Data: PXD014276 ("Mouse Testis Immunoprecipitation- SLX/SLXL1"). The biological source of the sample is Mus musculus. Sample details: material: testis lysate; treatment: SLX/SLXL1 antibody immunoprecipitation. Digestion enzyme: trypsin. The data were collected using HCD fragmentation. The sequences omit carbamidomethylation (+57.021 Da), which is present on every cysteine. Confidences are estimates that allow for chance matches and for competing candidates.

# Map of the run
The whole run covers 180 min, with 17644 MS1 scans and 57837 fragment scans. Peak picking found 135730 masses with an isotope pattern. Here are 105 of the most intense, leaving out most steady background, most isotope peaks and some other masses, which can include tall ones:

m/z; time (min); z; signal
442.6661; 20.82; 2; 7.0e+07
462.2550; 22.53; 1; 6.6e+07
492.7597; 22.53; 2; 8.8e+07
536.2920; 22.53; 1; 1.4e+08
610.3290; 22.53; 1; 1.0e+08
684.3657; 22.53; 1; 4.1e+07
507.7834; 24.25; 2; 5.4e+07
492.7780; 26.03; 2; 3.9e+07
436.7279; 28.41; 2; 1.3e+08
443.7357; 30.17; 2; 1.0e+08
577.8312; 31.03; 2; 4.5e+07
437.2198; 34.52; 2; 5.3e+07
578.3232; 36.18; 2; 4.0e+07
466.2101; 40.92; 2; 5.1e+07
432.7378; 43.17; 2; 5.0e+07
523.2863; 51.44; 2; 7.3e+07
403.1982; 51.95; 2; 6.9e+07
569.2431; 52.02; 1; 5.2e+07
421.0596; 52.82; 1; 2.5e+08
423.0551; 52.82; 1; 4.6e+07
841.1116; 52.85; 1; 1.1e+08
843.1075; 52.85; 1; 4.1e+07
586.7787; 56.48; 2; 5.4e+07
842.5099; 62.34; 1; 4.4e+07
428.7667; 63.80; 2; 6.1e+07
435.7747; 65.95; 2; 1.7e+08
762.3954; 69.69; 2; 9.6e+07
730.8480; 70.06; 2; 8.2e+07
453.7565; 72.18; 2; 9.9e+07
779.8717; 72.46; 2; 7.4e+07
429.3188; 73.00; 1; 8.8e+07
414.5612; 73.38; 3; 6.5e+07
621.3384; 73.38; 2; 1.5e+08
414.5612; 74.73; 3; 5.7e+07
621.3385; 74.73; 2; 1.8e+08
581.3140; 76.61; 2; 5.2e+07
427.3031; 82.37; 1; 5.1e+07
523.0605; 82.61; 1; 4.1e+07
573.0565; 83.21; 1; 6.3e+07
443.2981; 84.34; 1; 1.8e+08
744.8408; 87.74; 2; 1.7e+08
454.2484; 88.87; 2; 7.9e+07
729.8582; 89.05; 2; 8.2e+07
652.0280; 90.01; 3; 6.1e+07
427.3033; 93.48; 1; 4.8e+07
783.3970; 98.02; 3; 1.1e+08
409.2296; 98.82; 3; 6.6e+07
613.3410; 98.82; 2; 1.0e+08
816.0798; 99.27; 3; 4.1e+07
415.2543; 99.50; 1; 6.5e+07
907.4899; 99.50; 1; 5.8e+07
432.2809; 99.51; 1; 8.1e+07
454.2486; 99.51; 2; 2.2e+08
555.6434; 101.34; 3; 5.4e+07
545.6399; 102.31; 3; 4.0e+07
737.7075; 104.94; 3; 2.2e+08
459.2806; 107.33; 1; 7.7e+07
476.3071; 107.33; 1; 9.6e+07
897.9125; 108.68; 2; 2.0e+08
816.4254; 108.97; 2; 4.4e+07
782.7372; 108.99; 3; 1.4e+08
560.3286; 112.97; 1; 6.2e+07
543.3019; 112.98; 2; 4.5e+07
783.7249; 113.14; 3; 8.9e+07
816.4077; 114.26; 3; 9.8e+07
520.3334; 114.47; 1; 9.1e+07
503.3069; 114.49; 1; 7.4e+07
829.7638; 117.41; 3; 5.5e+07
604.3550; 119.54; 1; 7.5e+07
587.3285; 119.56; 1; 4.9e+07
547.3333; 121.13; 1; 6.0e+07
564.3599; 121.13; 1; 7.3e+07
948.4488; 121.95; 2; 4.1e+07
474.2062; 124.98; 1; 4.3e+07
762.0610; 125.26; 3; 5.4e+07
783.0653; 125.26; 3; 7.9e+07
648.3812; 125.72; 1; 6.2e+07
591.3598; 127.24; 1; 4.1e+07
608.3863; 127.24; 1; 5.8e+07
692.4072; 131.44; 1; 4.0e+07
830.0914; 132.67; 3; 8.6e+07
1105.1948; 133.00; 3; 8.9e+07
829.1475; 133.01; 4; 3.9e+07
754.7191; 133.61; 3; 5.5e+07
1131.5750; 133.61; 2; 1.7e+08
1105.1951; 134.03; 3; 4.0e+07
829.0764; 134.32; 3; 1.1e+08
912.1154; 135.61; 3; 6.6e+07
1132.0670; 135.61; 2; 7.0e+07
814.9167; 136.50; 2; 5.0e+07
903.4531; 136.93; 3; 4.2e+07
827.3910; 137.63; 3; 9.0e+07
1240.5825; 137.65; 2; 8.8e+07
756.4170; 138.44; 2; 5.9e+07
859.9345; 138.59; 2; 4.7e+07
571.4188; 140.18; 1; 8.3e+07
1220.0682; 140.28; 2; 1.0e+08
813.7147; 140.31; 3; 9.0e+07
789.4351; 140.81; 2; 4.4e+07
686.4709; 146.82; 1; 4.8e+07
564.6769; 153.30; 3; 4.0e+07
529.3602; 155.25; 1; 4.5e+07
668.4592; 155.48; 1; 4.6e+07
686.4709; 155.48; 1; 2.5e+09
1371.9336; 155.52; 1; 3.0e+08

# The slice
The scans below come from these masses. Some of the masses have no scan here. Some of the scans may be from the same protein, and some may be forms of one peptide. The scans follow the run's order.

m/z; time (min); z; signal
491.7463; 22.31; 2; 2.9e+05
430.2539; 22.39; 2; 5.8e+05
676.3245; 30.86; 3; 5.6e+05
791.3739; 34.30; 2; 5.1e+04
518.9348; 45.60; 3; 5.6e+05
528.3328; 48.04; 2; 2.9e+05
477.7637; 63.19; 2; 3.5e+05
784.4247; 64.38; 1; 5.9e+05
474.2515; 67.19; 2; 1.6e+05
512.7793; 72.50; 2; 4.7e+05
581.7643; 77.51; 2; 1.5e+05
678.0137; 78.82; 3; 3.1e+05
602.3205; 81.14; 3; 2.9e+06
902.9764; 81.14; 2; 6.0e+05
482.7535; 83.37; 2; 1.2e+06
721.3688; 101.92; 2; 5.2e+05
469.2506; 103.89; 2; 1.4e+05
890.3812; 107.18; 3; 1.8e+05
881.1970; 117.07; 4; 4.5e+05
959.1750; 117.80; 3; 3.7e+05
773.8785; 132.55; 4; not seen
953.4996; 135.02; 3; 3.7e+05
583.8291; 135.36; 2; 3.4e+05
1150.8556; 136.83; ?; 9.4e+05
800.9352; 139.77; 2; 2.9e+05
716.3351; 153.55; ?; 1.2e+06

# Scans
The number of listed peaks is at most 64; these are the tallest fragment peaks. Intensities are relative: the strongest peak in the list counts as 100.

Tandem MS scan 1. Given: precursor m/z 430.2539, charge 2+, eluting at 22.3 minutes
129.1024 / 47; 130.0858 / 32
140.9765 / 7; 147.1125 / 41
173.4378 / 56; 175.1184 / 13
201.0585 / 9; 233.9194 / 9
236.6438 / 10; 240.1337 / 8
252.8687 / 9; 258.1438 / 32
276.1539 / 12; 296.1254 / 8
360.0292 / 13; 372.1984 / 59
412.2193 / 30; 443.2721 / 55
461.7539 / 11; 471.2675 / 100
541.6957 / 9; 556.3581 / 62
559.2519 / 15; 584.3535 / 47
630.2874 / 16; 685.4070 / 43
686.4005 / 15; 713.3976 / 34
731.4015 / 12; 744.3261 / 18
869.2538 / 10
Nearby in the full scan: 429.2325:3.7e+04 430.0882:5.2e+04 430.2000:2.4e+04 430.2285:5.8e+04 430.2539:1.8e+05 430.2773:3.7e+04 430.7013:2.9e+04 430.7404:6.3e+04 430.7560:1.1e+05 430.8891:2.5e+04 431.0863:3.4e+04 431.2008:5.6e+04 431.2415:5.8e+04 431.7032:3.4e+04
Plausible peptides:
1) RSQVIEK, 0.60
Labelled peaks:
471.2675: b4
556.3581: a5
372.1984: b3
443.2721: a4
129.1024: y1-H2O
584.3535: b5
147.1125: y1
713.3976: b6
258.1438: y2-H2O
130.0858: y1-NH3
276.1539: y2

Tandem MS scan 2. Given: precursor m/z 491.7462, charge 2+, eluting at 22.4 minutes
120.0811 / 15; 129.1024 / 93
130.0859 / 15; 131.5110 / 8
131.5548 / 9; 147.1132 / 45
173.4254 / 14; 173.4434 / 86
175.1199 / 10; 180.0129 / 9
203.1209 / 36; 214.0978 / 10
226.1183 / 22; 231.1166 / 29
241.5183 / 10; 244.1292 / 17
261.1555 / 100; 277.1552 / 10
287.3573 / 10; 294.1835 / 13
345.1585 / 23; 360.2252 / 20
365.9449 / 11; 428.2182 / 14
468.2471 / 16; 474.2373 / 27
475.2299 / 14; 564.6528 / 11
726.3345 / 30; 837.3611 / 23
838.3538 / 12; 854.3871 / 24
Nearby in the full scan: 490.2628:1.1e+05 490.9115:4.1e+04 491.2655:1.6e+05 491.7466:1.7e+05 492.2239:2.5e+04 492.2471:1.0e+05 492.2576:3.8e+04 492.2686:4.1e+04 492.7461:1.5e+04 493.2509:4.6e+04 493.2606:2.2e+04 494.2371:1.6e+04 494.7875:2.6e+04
Plausible peptides:
1) KQEESSFK, 0.99
Labelled peaks:
129.1024: y1-H2O
147.1132: y1
726.3345: y6
854.3871: y7
837.3611: y7-NH3
345.1585: b6(2+)
468.2471: y4
120.0811: F immonium
130.0859: y1-NH3
294.1835: y2
277.1552: y2-NH3

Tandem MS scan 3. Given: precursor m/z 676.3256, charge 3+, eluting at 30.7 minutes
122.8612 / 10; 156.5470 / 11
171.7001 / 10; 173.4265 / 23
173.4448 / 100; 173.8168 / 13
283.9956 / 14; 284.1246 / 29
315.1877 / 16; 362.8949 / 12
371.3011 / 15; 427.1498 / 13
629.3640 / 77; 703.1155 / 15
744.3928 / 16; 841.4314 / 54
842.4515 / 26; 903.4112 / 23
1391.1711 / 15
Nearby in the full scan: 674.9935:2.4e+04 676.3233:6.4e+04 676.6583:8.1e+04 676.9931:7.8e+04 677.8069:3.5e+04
Plausible peptides:
1) STEKQEAEPGEPDPEQKK, 0.60
Labelled peaks:
629.3640: y5
284.1246: EPG internal
903.4112: b8
315.1877: y5(2+)
744.3928: y6

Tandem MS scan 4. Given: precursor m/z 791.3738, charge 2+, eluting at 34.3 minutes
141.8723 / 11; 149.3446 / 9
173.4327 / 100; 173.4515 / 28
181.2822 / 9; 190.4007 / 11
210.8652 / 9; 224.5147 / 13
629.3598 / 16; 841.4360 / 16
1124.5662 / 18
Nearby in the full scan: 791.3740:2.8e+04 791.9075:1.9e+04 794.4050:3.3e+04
Plausible peptides:
1) QEAEPGEPDPEQKK, 0.60
Labelled peaks:
1124.5662: y10
629.3598: y5
841.4360: y7

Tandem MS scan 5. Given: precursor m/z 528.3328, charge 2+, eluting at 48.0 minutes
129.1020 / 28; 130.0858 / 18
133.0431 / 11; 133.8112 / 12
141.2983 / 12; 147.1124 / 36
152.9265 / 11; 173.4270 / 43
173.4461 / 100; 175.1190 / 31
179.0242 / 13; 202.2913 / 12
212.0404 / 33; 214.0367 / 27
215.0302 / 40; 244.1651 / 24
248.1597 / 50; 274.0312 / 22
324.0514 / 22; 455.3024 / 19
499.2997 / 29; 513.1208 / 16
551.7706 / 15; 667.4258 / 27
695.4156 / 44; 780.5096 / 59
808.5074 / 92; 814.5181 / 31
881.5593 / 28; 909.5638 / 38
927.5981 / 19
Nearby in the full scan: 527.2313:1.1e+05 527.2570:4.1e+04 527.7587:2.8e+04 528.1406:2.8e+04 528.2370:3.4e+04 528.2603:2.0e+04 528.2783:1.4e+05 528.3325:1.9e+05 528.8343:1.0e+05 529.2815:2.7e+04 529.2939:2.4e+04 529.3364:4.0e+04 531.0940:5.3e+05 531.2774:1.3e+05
Plausible peptides:
1) GALTRPVLTK, 0.99
Labelled peaks:
808.5074: b8
780.5096: a8
248.1597: y2
695.4156: b7
909.5638: b9
147.1124: y1
814.5181: y7
499.2997: b5
881.5593: a9
129.1020: y1-H2O
667.4258: a7
927.5981: y8
455.3024: y8-H2O(2+)
130.0858: y1-NH3

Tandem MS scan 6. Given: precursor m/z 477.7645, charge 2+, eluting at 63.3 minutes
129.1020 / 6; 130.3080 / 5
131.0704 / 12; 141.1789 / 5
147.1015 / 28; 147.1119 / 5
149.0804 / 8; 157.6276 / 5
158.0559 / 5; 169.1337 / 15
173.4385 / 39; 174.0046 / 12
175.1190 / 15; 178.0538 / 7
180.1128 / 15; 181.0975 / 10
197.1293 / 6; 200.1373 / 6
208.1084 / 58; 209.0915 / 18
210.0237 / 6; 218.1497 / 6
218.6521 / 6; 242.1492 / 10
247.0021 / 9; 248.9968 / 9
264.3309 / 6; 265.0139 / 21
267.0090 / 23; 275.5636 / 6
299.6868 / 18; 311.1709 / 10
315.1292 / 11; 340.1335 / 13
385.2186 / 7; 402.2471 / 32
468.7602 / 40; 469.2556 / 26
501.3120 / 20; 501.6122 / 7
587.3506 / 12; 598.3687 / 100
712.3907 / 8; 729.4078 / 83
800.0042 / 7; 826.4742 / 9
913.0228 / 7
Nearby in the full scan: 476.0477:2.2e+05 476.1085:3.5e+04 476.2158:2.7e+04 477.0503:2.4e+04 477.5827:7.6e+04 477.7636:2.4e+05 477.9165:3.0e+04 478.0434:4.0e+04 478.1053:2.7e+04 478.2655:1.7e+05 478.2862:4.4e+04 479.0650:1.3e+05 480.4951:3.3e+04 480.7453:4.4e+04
Plausible peptides:
1) QPMPVNIR, 0.99
Labelled peaks:
598.3687: y5
729.4078: y6
208.1084: b2-H2O
468.7602: p-H2O(2+)
402.2471: y3
469.2556: p-NH3(2+)
501.3120: y4
299.6868: y5(2+)
209.0915: b2-NH3
175.1190: y1
169.1337: PV-CO internal
340.1335: b3-NH3
311.1709: PVN internal
712.3907: y6-NH3
385.2186: y3-NH3
197.1293: PV internal

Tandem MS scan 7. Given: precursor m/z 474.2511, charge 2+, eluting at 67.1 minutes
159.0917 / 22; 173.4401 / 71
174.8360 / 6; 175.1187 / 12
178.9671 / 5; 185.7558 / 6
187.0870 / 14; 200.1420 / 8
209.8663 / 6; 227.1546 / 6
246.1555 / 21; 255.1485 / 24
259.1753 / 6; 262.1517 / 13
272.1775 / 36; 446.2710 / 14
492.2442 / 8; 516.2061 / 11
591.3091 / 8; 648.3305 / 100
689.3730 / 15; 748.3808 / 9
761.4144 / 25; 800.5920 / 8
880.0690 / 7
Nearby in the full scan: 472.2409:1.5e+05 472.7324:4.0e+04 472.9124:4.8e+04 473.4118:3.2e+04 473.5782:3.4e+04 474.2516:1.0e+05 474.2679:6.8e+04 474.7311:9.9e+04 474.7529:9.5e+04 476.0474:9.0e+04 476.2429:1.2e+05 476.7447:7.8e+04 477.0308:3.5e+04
Plausible peptides:
1) WIGVTESR, 0.99
Labelled peaks:
648.3305: y6
272.1775: a2
761.4144: y7
159.0917: W immonium
262.1517: y2
175.1187: y1
591.3091: y5
492.2442: y4

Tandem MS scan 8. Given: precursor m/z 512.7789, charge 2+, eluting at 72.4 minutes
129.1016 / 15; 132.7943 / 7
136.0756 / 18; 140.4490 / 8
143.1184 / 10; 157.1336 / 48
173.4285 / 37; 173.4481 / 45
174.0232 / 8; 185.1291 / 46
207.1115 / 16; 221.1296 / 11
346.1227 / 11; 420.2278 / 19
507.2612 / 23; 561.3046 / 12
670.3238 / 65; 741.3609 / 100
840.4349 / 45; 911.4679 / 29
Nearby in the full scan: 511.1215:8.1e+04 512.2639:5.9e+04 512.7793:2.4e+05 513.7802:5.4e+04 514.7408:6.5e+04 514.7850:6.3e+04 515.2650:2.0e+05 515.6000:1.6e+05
Plausible peptides:
1) LAVAYSCLK, 0.99
Labelled peaks:
741.3609: y6
670.3238: y5
157.1336: a2
185.1291: b2
840.4349: y7
911.4679: y8
507.2612: y4
420.2278: y3
136.0756: Y immonium
129.1016: y1-H2O

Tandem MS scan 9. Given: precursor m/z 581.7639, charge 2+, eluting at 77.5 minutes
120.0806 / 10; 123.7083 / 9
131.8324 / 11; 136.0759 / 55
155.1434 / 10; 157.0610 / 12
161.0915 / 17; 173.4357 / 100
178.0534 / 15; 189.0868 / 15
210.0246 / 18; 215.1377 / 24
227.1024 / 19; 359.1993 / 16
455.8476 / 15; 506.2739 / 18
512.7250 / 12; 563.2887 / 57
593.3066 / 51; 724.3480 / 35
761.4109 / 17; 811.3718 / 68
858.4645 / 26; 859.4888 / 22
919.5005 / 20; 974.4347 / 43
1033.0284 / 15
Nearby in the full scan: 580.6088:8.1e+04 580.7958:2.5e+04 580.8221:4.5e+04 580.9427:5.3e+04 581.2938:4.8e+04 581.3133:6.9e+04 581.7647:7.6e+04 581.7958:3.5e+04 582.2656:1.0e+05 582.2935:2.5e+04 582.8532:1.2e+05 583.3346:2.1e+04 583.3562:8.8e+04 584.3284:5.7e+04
Plausible peptides:
1) TSYSMSFPSR, 0.99
Labelled peaks:
811.3718: y7
136.0759: Y immonium
593.3066: y5
974.4347: y8
724.3480: y6
506.2739: y4
161.0915: a2
359.1993: y3
189.0868: b2
120.0806: F immonium

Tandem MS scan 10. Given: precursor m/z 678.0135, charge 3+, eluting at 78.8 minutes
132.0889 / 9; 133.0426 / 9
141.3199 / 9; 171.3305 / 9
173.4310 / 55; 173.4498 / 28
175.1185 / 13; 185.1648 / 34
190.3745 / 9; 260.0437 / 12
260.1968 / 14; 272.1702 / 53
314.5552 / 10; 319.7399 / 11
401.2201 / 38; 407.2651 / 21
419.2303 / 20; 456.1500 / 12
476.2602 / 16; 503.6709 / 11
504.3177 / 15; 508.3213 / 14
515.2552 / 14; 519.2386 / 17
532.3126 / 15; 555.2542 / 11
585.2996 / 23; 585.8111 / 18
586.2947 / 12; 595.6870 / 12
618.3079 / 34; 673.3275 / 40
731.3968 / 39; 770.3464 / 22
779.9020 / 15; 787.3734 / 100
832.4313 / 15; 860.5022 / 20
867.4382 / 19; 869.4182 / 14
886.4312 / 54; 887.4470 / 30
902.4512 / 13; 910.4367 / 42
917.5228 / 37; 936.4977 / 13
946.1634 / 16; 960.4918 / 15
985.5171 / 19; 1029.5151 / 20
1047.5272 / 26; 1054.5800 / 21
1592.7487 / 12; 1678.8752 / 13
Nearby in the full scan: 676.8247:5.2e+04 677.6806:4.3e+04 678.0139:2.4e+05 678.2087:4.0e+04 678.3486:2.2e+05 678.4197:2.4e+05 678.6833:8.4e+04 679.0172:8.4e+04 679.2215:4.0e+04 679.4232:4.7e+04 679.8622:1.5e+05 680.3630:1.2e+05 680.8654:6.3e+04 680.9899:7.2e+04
Plausible peptides:
1) IVCTFYGHHGPIYALQR, 0.90
Labelled peaks:
910.4367: y15(2+)
917.5228: y8
185.1648: a2
1054.5800: y9
860.5022: y7
779.9020: y13(2+)
175.1185: y1
133.0426: C(cam) immonium

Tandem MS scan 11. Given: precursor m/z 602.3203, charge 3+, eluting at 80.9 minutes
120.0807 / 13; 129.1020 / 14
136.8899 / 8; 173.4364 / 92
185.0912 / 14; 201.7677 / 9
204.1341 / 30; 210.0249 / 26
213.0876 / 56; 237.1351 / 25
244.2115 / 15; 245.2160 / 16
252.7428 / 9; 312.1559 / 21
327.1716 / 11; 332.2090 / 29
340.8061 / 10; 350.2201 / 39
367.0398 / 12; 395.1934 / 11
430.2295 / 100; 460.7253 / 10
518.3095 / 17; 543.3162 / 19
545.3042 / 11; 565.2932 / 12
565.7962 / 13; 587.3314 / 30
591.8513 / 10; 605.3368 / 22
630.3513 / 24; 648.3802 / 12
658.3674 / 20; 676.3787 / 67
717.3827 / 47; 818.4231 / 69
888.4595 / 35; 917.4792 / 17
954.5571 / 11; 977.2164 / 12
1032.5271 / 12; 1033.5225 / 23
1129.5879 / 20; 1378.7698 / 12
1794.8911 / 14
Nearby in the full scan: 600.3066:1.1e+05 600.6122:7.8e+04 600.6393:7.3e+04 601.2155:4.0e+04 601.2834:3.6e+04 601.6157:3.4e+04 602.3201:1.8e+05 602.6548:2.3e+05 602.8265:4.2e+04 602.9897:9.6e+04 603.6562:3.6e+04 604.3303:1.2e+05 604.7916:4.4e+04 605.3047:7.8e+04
Plausible peptides:
1) HVLPASAPDVTSSLPEGK, 0.99
Labelled peaks:
430.2295: y4
818.4231: y8
676.3787: b7
213.0876: PD internal
717.3827: y7
350.2201: b3
888.4595: b9
204.1341: y2
587.3314: b6-H2O
332.2090: b3-H2O
237.1351: b2
630.3513: y6
605.3368: b6
312.1559: PDV internal
658.3674: b7-H2O
1129.5879: y11
543.3162: y5
917.4792: y9
518.3095: b5
129.1020: y1-H2O
185.0912: PD-CO internal
565.7962: y11(2+)+i
565.2932: y11(2+)
1032.5271: y10
648.3802: a7

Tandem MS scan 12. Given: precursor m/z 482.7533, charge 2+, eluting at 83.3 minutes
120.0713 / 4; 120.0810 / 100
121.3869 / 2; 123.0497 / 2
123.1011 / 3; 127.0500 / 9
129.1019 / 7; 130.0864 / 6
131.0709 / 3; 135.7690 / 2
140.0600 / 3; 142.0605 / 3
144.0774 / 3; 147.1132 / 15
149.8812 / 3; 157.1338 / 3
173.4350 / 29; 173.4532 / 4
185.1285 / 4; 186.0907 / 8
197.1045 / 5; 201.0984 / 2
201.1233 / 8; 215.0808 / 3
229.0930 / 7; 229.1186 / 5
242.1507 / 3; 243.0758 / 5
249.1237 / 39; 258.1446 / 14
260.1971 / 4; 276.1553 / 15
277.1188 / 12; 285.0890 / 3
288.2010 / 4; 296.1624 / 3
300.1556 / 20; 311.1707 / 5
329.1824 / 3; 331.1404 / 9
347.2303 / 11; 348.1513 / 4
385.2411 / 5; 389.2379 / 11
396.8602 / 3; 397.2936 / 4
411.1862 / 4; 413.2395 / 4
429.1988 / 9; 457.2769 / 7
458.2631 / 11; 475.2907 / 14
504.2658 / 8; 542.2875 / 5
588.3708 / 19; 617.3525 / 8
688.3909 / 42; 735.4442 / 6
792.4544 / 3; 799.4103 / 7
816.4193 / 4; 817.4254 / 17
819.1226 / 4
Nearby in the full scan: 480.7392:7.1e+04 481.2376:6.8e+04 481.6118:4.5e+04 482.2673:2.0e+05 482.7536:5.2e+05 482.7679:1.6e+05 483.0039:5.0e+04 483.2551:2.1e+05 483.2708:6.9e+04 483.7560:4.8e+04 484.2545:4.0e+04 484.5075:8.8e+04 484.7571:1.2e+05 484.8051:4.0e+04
Plausible peptides:
1) FEALDIEK, 0.99
Labelled peaks:
120.0810: F immonium
688.3909: y6
249.1237: a2
300.1556: ALD internal
817.4254: y7
147.1132: y1
276.1553: y2
258.1446: y2-H2O
277.1188: b2
389.2379: y3
429.1988: EALD internal
504.2658: y4
617.3525: y5
201.1233: LD-CO internal
129.1019: y1-H2O
799.4103: y7-H2O
130.0864: y1-NH3
229.1186: LD internal
185.1285: AL internal
413.2395: ALDI internal
348.1513: b3
157.1338: AL-CO internal

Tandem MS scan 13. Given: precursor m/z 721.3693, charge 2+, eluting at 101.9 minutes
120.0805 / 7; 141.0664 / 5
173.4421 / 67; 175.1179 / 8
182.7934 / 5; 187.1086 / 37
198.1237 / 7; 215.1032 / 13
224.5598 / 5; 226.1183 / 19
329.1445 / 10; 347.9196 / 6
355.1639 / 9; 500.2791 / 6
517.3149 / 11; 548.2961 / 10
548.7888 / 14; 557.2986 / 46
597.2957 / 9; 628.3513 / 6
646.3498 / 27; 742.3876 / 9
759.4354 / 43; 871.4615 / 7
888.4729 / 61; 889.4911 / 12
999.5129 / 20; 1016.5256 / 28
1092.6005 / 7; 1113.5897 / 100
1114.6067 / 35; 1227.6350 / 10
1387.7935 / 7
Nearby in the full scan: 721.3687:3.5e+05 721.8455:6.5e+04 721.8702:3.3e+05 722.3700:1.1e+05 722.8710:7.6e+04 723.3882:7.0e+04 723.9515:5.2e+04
Plausible peptides:
1) DVNPQELEQTIR, 0.99
Labelled peaks:
1113.5897: y9
888.4729: y7
557.2986: y9(2+)
759.4354: y6
187.1086: a2
1016.5256: y8
646.3498: y5
999.5129: y8-NH3
226.1183: PQ internal
548.7888: y9-NH3(2+)
215.1032: b2
517.3149: y4
1227.6350: y10
548.2961: y9-H2O(2+)
329.1445: b3
355.1639: PQE internal
175.1179: y1
871.4615: y7-NH3
198.1237: PQ-CO internal
500.2791: y4-NH3
628.3513: y5-H2O

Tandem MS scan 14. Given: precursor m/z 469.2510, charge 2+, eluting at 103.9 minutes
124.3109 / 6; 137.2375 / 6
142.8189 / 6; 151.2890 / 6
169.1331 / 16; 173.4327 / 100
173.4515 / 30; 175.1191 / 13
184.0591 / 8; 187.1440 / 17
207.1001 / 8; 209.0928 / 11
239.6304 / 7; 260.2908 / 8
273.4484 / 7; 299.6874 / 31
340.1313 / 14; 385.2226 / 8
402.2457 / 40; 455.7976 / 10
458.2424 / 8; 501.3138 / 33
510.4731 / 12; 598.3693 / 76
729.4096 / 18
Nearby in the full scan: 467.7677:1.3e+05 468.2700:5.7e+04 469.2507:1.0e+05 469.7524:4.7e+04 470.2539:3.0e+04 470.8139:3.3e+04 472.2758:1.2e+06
Compared with scan 6, this peptide measures about 17.03 Da lighter. Recurring here: scan 6's y1, y3, y4, y5, y5(2+) and y6.
Plausible peptides:
1) (pyro)-QPMPVNIR, 0.99
Labelled peaks:
598.3693: y5
402.2457: y3
501.3138: y4
299.6874: y5(2+)
729.4096: y6
340.1313: b3
175.1191: y1
209.0928: b2
385.2226: y3-NH3

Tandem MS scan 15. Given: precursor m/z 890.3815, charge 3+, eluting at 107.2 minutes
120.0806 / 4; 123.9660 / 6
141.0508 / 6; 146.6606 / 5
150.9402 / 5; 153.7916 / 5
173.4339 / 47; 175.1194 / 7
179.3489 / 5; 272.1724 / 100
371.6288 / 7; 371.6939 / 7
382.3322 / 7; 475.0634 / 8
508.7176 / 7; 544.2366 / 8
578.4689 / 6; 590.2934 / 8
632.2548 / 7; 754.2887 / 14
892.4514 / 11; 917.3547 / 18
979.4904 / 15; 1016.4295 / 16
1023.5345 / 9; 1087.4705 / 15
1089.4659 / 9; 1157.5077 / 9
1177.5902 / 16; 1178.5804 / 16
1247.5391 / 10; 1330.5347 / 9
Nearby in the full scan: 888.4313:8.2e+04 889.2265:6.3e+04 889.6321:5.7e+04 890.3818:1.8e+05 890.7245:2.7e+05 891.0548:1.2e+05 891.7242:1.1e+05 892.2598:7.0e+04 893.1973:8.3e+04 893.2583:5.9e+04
Plausible peptides: no confident match
Seems to contain ions of: DVHNCQYVACMNPTSGSFTIDPR (3+, m/z 890.39): y1 175.1194, y2 272.1724, b6 754.2887, y8 892.4514, b7 917.3547, y9 979.4904, b8 1016.4295, y11 1177.5902

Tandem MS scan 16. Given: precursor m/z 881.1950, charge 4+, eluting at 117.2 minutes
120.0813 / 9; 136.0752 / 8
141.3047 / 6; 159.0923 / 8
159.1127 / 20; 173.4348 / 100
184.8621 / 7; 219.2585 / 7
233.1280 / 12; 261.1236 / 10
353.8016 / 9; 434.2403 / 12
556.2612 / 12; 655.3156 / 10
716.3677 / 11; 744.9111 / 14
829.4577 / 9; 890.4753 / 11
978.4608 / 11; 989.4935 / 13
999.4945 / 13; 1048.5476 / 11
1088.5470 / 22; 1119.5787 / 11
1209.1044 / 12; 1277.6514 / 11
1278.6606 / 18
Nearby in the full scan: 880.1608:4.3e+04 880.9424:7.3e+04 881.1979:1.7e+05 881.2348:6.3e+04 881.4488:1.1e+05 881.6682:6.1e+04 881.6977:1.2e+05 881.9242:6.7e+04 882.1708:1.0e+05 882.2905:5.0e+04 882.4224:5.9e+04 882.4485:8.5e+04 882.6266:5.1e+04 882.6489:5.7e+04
Plausible peptides:
1) KFSAPGQLCVPMTSNLGGSTPISAASATSLGHFTK at M+1, 0.85
Labelled peaks:
1088.5470: b10
1278.6606: y13+i
989.4935: b9
434.2403: b4
1048.5476: y10
890.4753: y8
716.3677: b7
1277.6514: y13
1119.5787: y11
829.4577: b8
120.0813: F immonium

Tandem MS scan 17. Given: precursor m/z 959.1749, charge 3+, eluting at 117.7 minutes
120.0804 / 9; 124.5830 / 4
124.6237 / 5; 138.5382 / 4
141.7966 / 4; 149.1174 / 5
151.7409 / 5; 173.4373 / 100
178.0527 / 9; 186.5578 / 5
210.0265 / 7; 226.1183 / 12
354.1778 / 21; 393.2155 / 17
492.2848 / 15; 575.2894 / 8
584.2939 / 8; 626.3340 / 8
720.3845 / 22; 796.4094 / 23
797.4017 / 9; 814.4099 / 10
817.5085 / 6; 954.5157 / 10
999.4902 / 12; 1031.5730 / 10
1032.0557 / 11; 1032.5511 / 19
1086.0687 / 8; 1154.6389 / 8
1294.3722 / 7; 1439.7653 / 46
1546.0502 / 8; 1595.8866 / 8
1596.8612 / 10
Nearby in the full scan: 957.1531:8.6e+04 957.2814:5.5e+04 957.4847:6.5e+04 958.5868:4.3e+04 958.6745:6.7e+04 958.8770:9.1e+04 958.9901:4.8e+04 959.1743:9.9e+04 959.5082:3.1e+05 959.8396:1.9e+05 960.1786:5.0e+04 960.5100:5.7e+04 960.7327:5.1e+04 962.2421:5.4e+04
Plausible peptides:
1) QPIAVSSMPQQIGVPTSSLTQVVHSAGR, 0.60
Labelled peaks:
1439.7653: y14
796.4094: b8-H2O
720.3845: y14(2+)
354.1778: PQQ internal
393.2155: b4-NH3
492.2848: b5-NH3
226.1183: b2
1031.5730: y20(2+)
954.5157: y9
814.4099: b8
797.4017: b8-NH3
1154.6389: y11
626.3340: y6

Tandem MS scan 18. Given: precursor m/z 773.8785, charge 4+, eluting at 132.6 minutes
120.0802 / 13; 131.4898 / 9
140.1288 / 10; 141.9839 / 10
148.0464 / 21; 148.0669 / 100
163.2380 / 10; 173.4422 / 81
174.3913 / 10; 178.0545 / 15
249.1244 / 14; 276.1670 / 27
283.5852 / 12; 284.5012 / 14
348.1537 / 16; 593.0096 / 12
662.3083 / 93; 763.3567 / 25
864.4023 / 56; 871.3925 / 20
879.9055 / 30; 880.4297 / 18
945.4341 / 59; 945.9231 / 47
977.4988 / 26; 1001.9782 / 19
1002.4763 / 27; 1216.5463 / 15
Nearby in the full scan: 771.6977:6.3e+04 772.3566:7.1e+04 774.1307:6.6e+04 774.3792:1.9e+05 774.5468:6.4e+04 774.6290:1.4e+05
Plausible peptides:
1) FEALDIEKAEHMETNMLILTTPSSDTR, 0.90
Labelled peaks:
662.3083: y6
945.4341: b16(2+)
864.4023: y8
879.9055: b15(2+)
276.1670: y2
1002.4763: b17(2+)+i
977.4988: y9
763.3567: y7
871.3925: b15-NH3(2+)
1001.9782: b17(2+)
348.1537: b3
249.1244: a2
120.0802: F immonium

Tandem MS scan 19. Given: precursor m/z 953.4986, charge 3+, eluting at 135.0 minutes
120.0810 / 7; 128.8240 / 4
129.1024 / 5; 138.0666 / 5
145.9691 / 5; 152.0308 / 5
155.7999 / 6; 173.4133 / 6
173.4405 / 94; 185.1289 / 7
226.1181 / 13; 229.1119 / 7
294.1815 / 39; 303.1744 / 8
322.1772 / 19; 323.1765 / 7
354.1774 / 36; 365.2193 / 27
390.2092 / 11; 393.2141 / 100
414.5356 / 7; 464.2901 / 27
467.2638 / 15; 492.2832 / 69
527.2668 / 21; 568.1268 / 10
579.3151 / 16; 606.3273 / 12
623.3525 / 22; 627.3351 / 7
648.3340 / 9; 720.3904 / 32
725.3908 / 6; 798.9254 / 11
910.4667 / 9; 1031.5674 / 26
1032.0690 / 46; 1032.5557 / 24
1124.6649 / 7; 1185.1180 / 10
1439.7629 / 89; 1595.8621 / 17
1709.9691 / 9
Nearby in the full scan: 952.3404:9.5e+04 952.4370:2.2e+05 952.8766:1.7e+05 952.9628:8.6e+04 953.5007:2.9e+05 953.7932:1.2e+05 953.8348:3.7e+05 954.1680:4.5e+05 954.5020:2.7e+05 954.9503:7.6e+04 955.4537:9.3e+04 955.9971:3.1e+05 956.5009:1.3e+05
Plausible peptides:
1) (pyro)-QPIAVSSMPQQIGVPTSSLTQVVHSAGR, 0.90
Labelled peaks:
393.2141: b4
1439.7629: y14
492.2832: b5
1032.0690: y20(2+)+i
294.1815: a3
354.1774: PQQ internal
720.3904: y14(2+)
464.2901: a5
365.2193: a4
1031.5674: y20(2+)
623.3525: PQQIGV internal
527.2668: y5
322.1772: b3
1595.8621: y16
579.3151: b6
467.2638: PQQI internal
226.1181: PQ internal
390.2092: y4
648.3340: b7-H2O
303.1744: y3
185.1289: IA internal
725.3908: y7

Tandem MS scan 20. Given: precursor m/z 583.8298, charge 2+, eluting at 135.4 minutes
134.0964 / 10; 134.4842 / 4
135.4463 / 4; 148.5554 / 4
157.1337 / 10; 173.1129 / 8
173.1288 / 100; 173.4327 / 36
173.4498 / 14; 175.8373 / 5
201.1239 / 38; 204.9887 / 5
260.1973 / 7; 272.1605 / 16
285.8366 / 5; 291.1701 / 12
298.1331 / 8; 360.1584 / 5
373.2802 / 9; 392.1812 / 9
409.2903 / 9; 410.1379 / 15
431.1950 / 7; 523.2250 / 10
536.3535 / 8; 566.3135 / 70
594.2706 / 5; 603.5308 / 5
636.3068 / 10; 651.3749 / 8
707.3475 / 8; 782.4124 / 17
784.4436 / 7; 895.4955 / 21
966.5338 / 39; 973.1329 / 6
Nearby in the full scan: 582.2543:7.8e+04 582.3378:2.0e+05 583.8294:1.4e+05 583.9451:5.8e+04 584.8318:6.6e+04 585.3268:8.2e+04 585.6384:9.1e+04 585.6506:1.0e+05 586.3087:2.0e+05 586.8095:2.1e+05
Plausible peptides:
1) SLALMDYLIK, 0.99
Labelled peaks:
173.1288: a2
966.5338: y8
201.1239: b2
895.4955: y7
782.4124: y6
272.1605: b3
410.1379: MDY internal
523.2250: LMDY internal
392.1812: DYL internal
373.2802: y3
651.3749: y5
260.1973: y2
431.1950: ALMD internal
360.1584: LMD internal

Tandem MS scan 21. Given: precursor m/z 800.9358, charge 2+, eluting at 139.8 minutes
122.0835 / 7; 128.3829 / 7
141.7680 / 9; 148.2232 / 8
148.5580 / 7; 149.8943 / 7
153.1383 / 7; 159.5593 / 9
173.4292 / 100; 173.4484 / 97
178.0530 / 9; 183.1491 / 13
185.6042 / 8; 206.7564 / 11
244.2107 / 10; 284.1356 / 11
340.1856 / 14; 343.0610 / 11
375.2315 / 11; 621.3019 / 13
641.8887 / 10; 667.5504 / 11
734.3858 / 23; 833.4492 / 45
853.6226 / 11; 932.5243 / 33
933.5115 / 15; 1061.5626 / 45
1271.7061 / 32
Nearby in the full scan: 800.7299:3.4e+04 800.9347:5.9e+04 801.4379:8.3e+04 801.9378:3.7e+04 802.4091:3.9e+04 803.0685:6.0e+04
Plausible peptides:
1) ISEPIEVVIMDISR, 0.99
Labelled peaks:
1061.5626: y9
833.4492: y7
932.5243: y8
1271.7061: y11
734.3858: y6
340.1856: EPI internal
621.3019: y5
375.2315: y3

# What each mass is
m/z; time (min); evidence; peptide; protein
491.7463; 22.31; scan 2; KQEESSFK; Wnk1
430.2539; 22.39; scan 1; RSQVIEK (uncertain); Mprip, if the peptide is right
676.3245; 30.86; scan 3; STEKQEAEPGEPDPEQKK (uncertain); Mprip, if the peptide is right
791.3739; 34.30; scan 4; QEAEPGEPDPEQKK (uncertain); Mprip, if the peptide is right
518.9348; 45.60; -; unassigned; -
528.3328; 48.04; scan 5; GALTRPVLTK; Chtop
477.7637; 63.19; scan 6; QPMPVNIR; Chtop
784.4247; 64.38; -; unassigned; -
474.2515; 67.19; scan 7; WIGVTESR; Rhox8
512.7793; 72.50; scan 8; LAVAYSCLK; Dnai2
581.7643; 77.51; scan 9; TSYSMSFPSR; Enthd1
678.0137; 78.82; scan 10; IVCTFYGHHGPIYALQR; Dnai2
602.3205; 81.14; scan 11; HVLPASAPDVTSSLPEGK; Mprip
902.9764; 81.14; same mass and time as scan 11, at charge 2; HVLPASAPDVTSSLPEGK; Mprip
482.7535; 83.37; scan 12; FEALDIEK; Mprip
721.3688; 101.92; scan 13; DVNPQELEQTIR; Dnai2
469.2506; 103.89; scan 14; (pyro)-QPMPVNIR; Chtop
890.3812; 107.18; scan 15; unassigned; -
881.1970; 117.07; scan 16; KFSAPGQLCVPMTSNLGGSTPISAASATSLGHFTK at M+1; Wnk1
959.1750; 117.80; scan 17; QPIAVSSMPQQIGVPTSSLTQVVHSAGR (uncertain); Wnk1, if the peptide is right
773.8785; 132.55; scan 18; FEALDIEKAEHMETNMLILTTPSSDTR; Mprip
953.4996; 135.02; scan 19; (pyro)-QPIAVSSMPQQIGVPTSSLTQVVHSAGR; Wnk1
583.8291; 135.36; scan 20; SLALMDYLIK; Enthd1
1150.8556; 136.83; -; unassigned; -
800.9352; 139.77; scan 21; ISEPIEVVIMDISR; Dnai2
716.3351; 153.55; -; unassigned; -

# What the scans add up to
- Scans 2, 16 and 19: 3 peptides of Serine/threonine-protein kinase WNK1 (Wnk1, P83741). These scans cover residues 583-590, 1224-1251 and 2279-2313 of its 2377 residues. Scan 17 may belong here too.
- Scans 5, 6 and 14: 2 peptides of Chromatin target of PRMT1 protein (Chtop, Q9CY57). These scans cover residues 31-38 and 205-214 of its 249 residues.
- Scans 8, 10, 13 and 21: 4 peptides of Dynein axonemal intermediate chain 2 (Dnai2, A2AC93). These scans cover residues 84-95, 178-186, 297-310 and 356-372 of its 623 residues.
- Scans 9 and 20: 2 peptides of ENTH domain containing 1 (Enthd1, E9Q1Z2). These scans cover residues 74-83 and 151-160 of its 618 residues.
- Scans 11, 12 and 18: 3 peptides of Myosin phosphatase Rho-interacting protein (Mprip, P97434). These scans cover residues 307-333 and 480-497 of its 1024 residues. Scans 1, 3 and 4 may belong here too.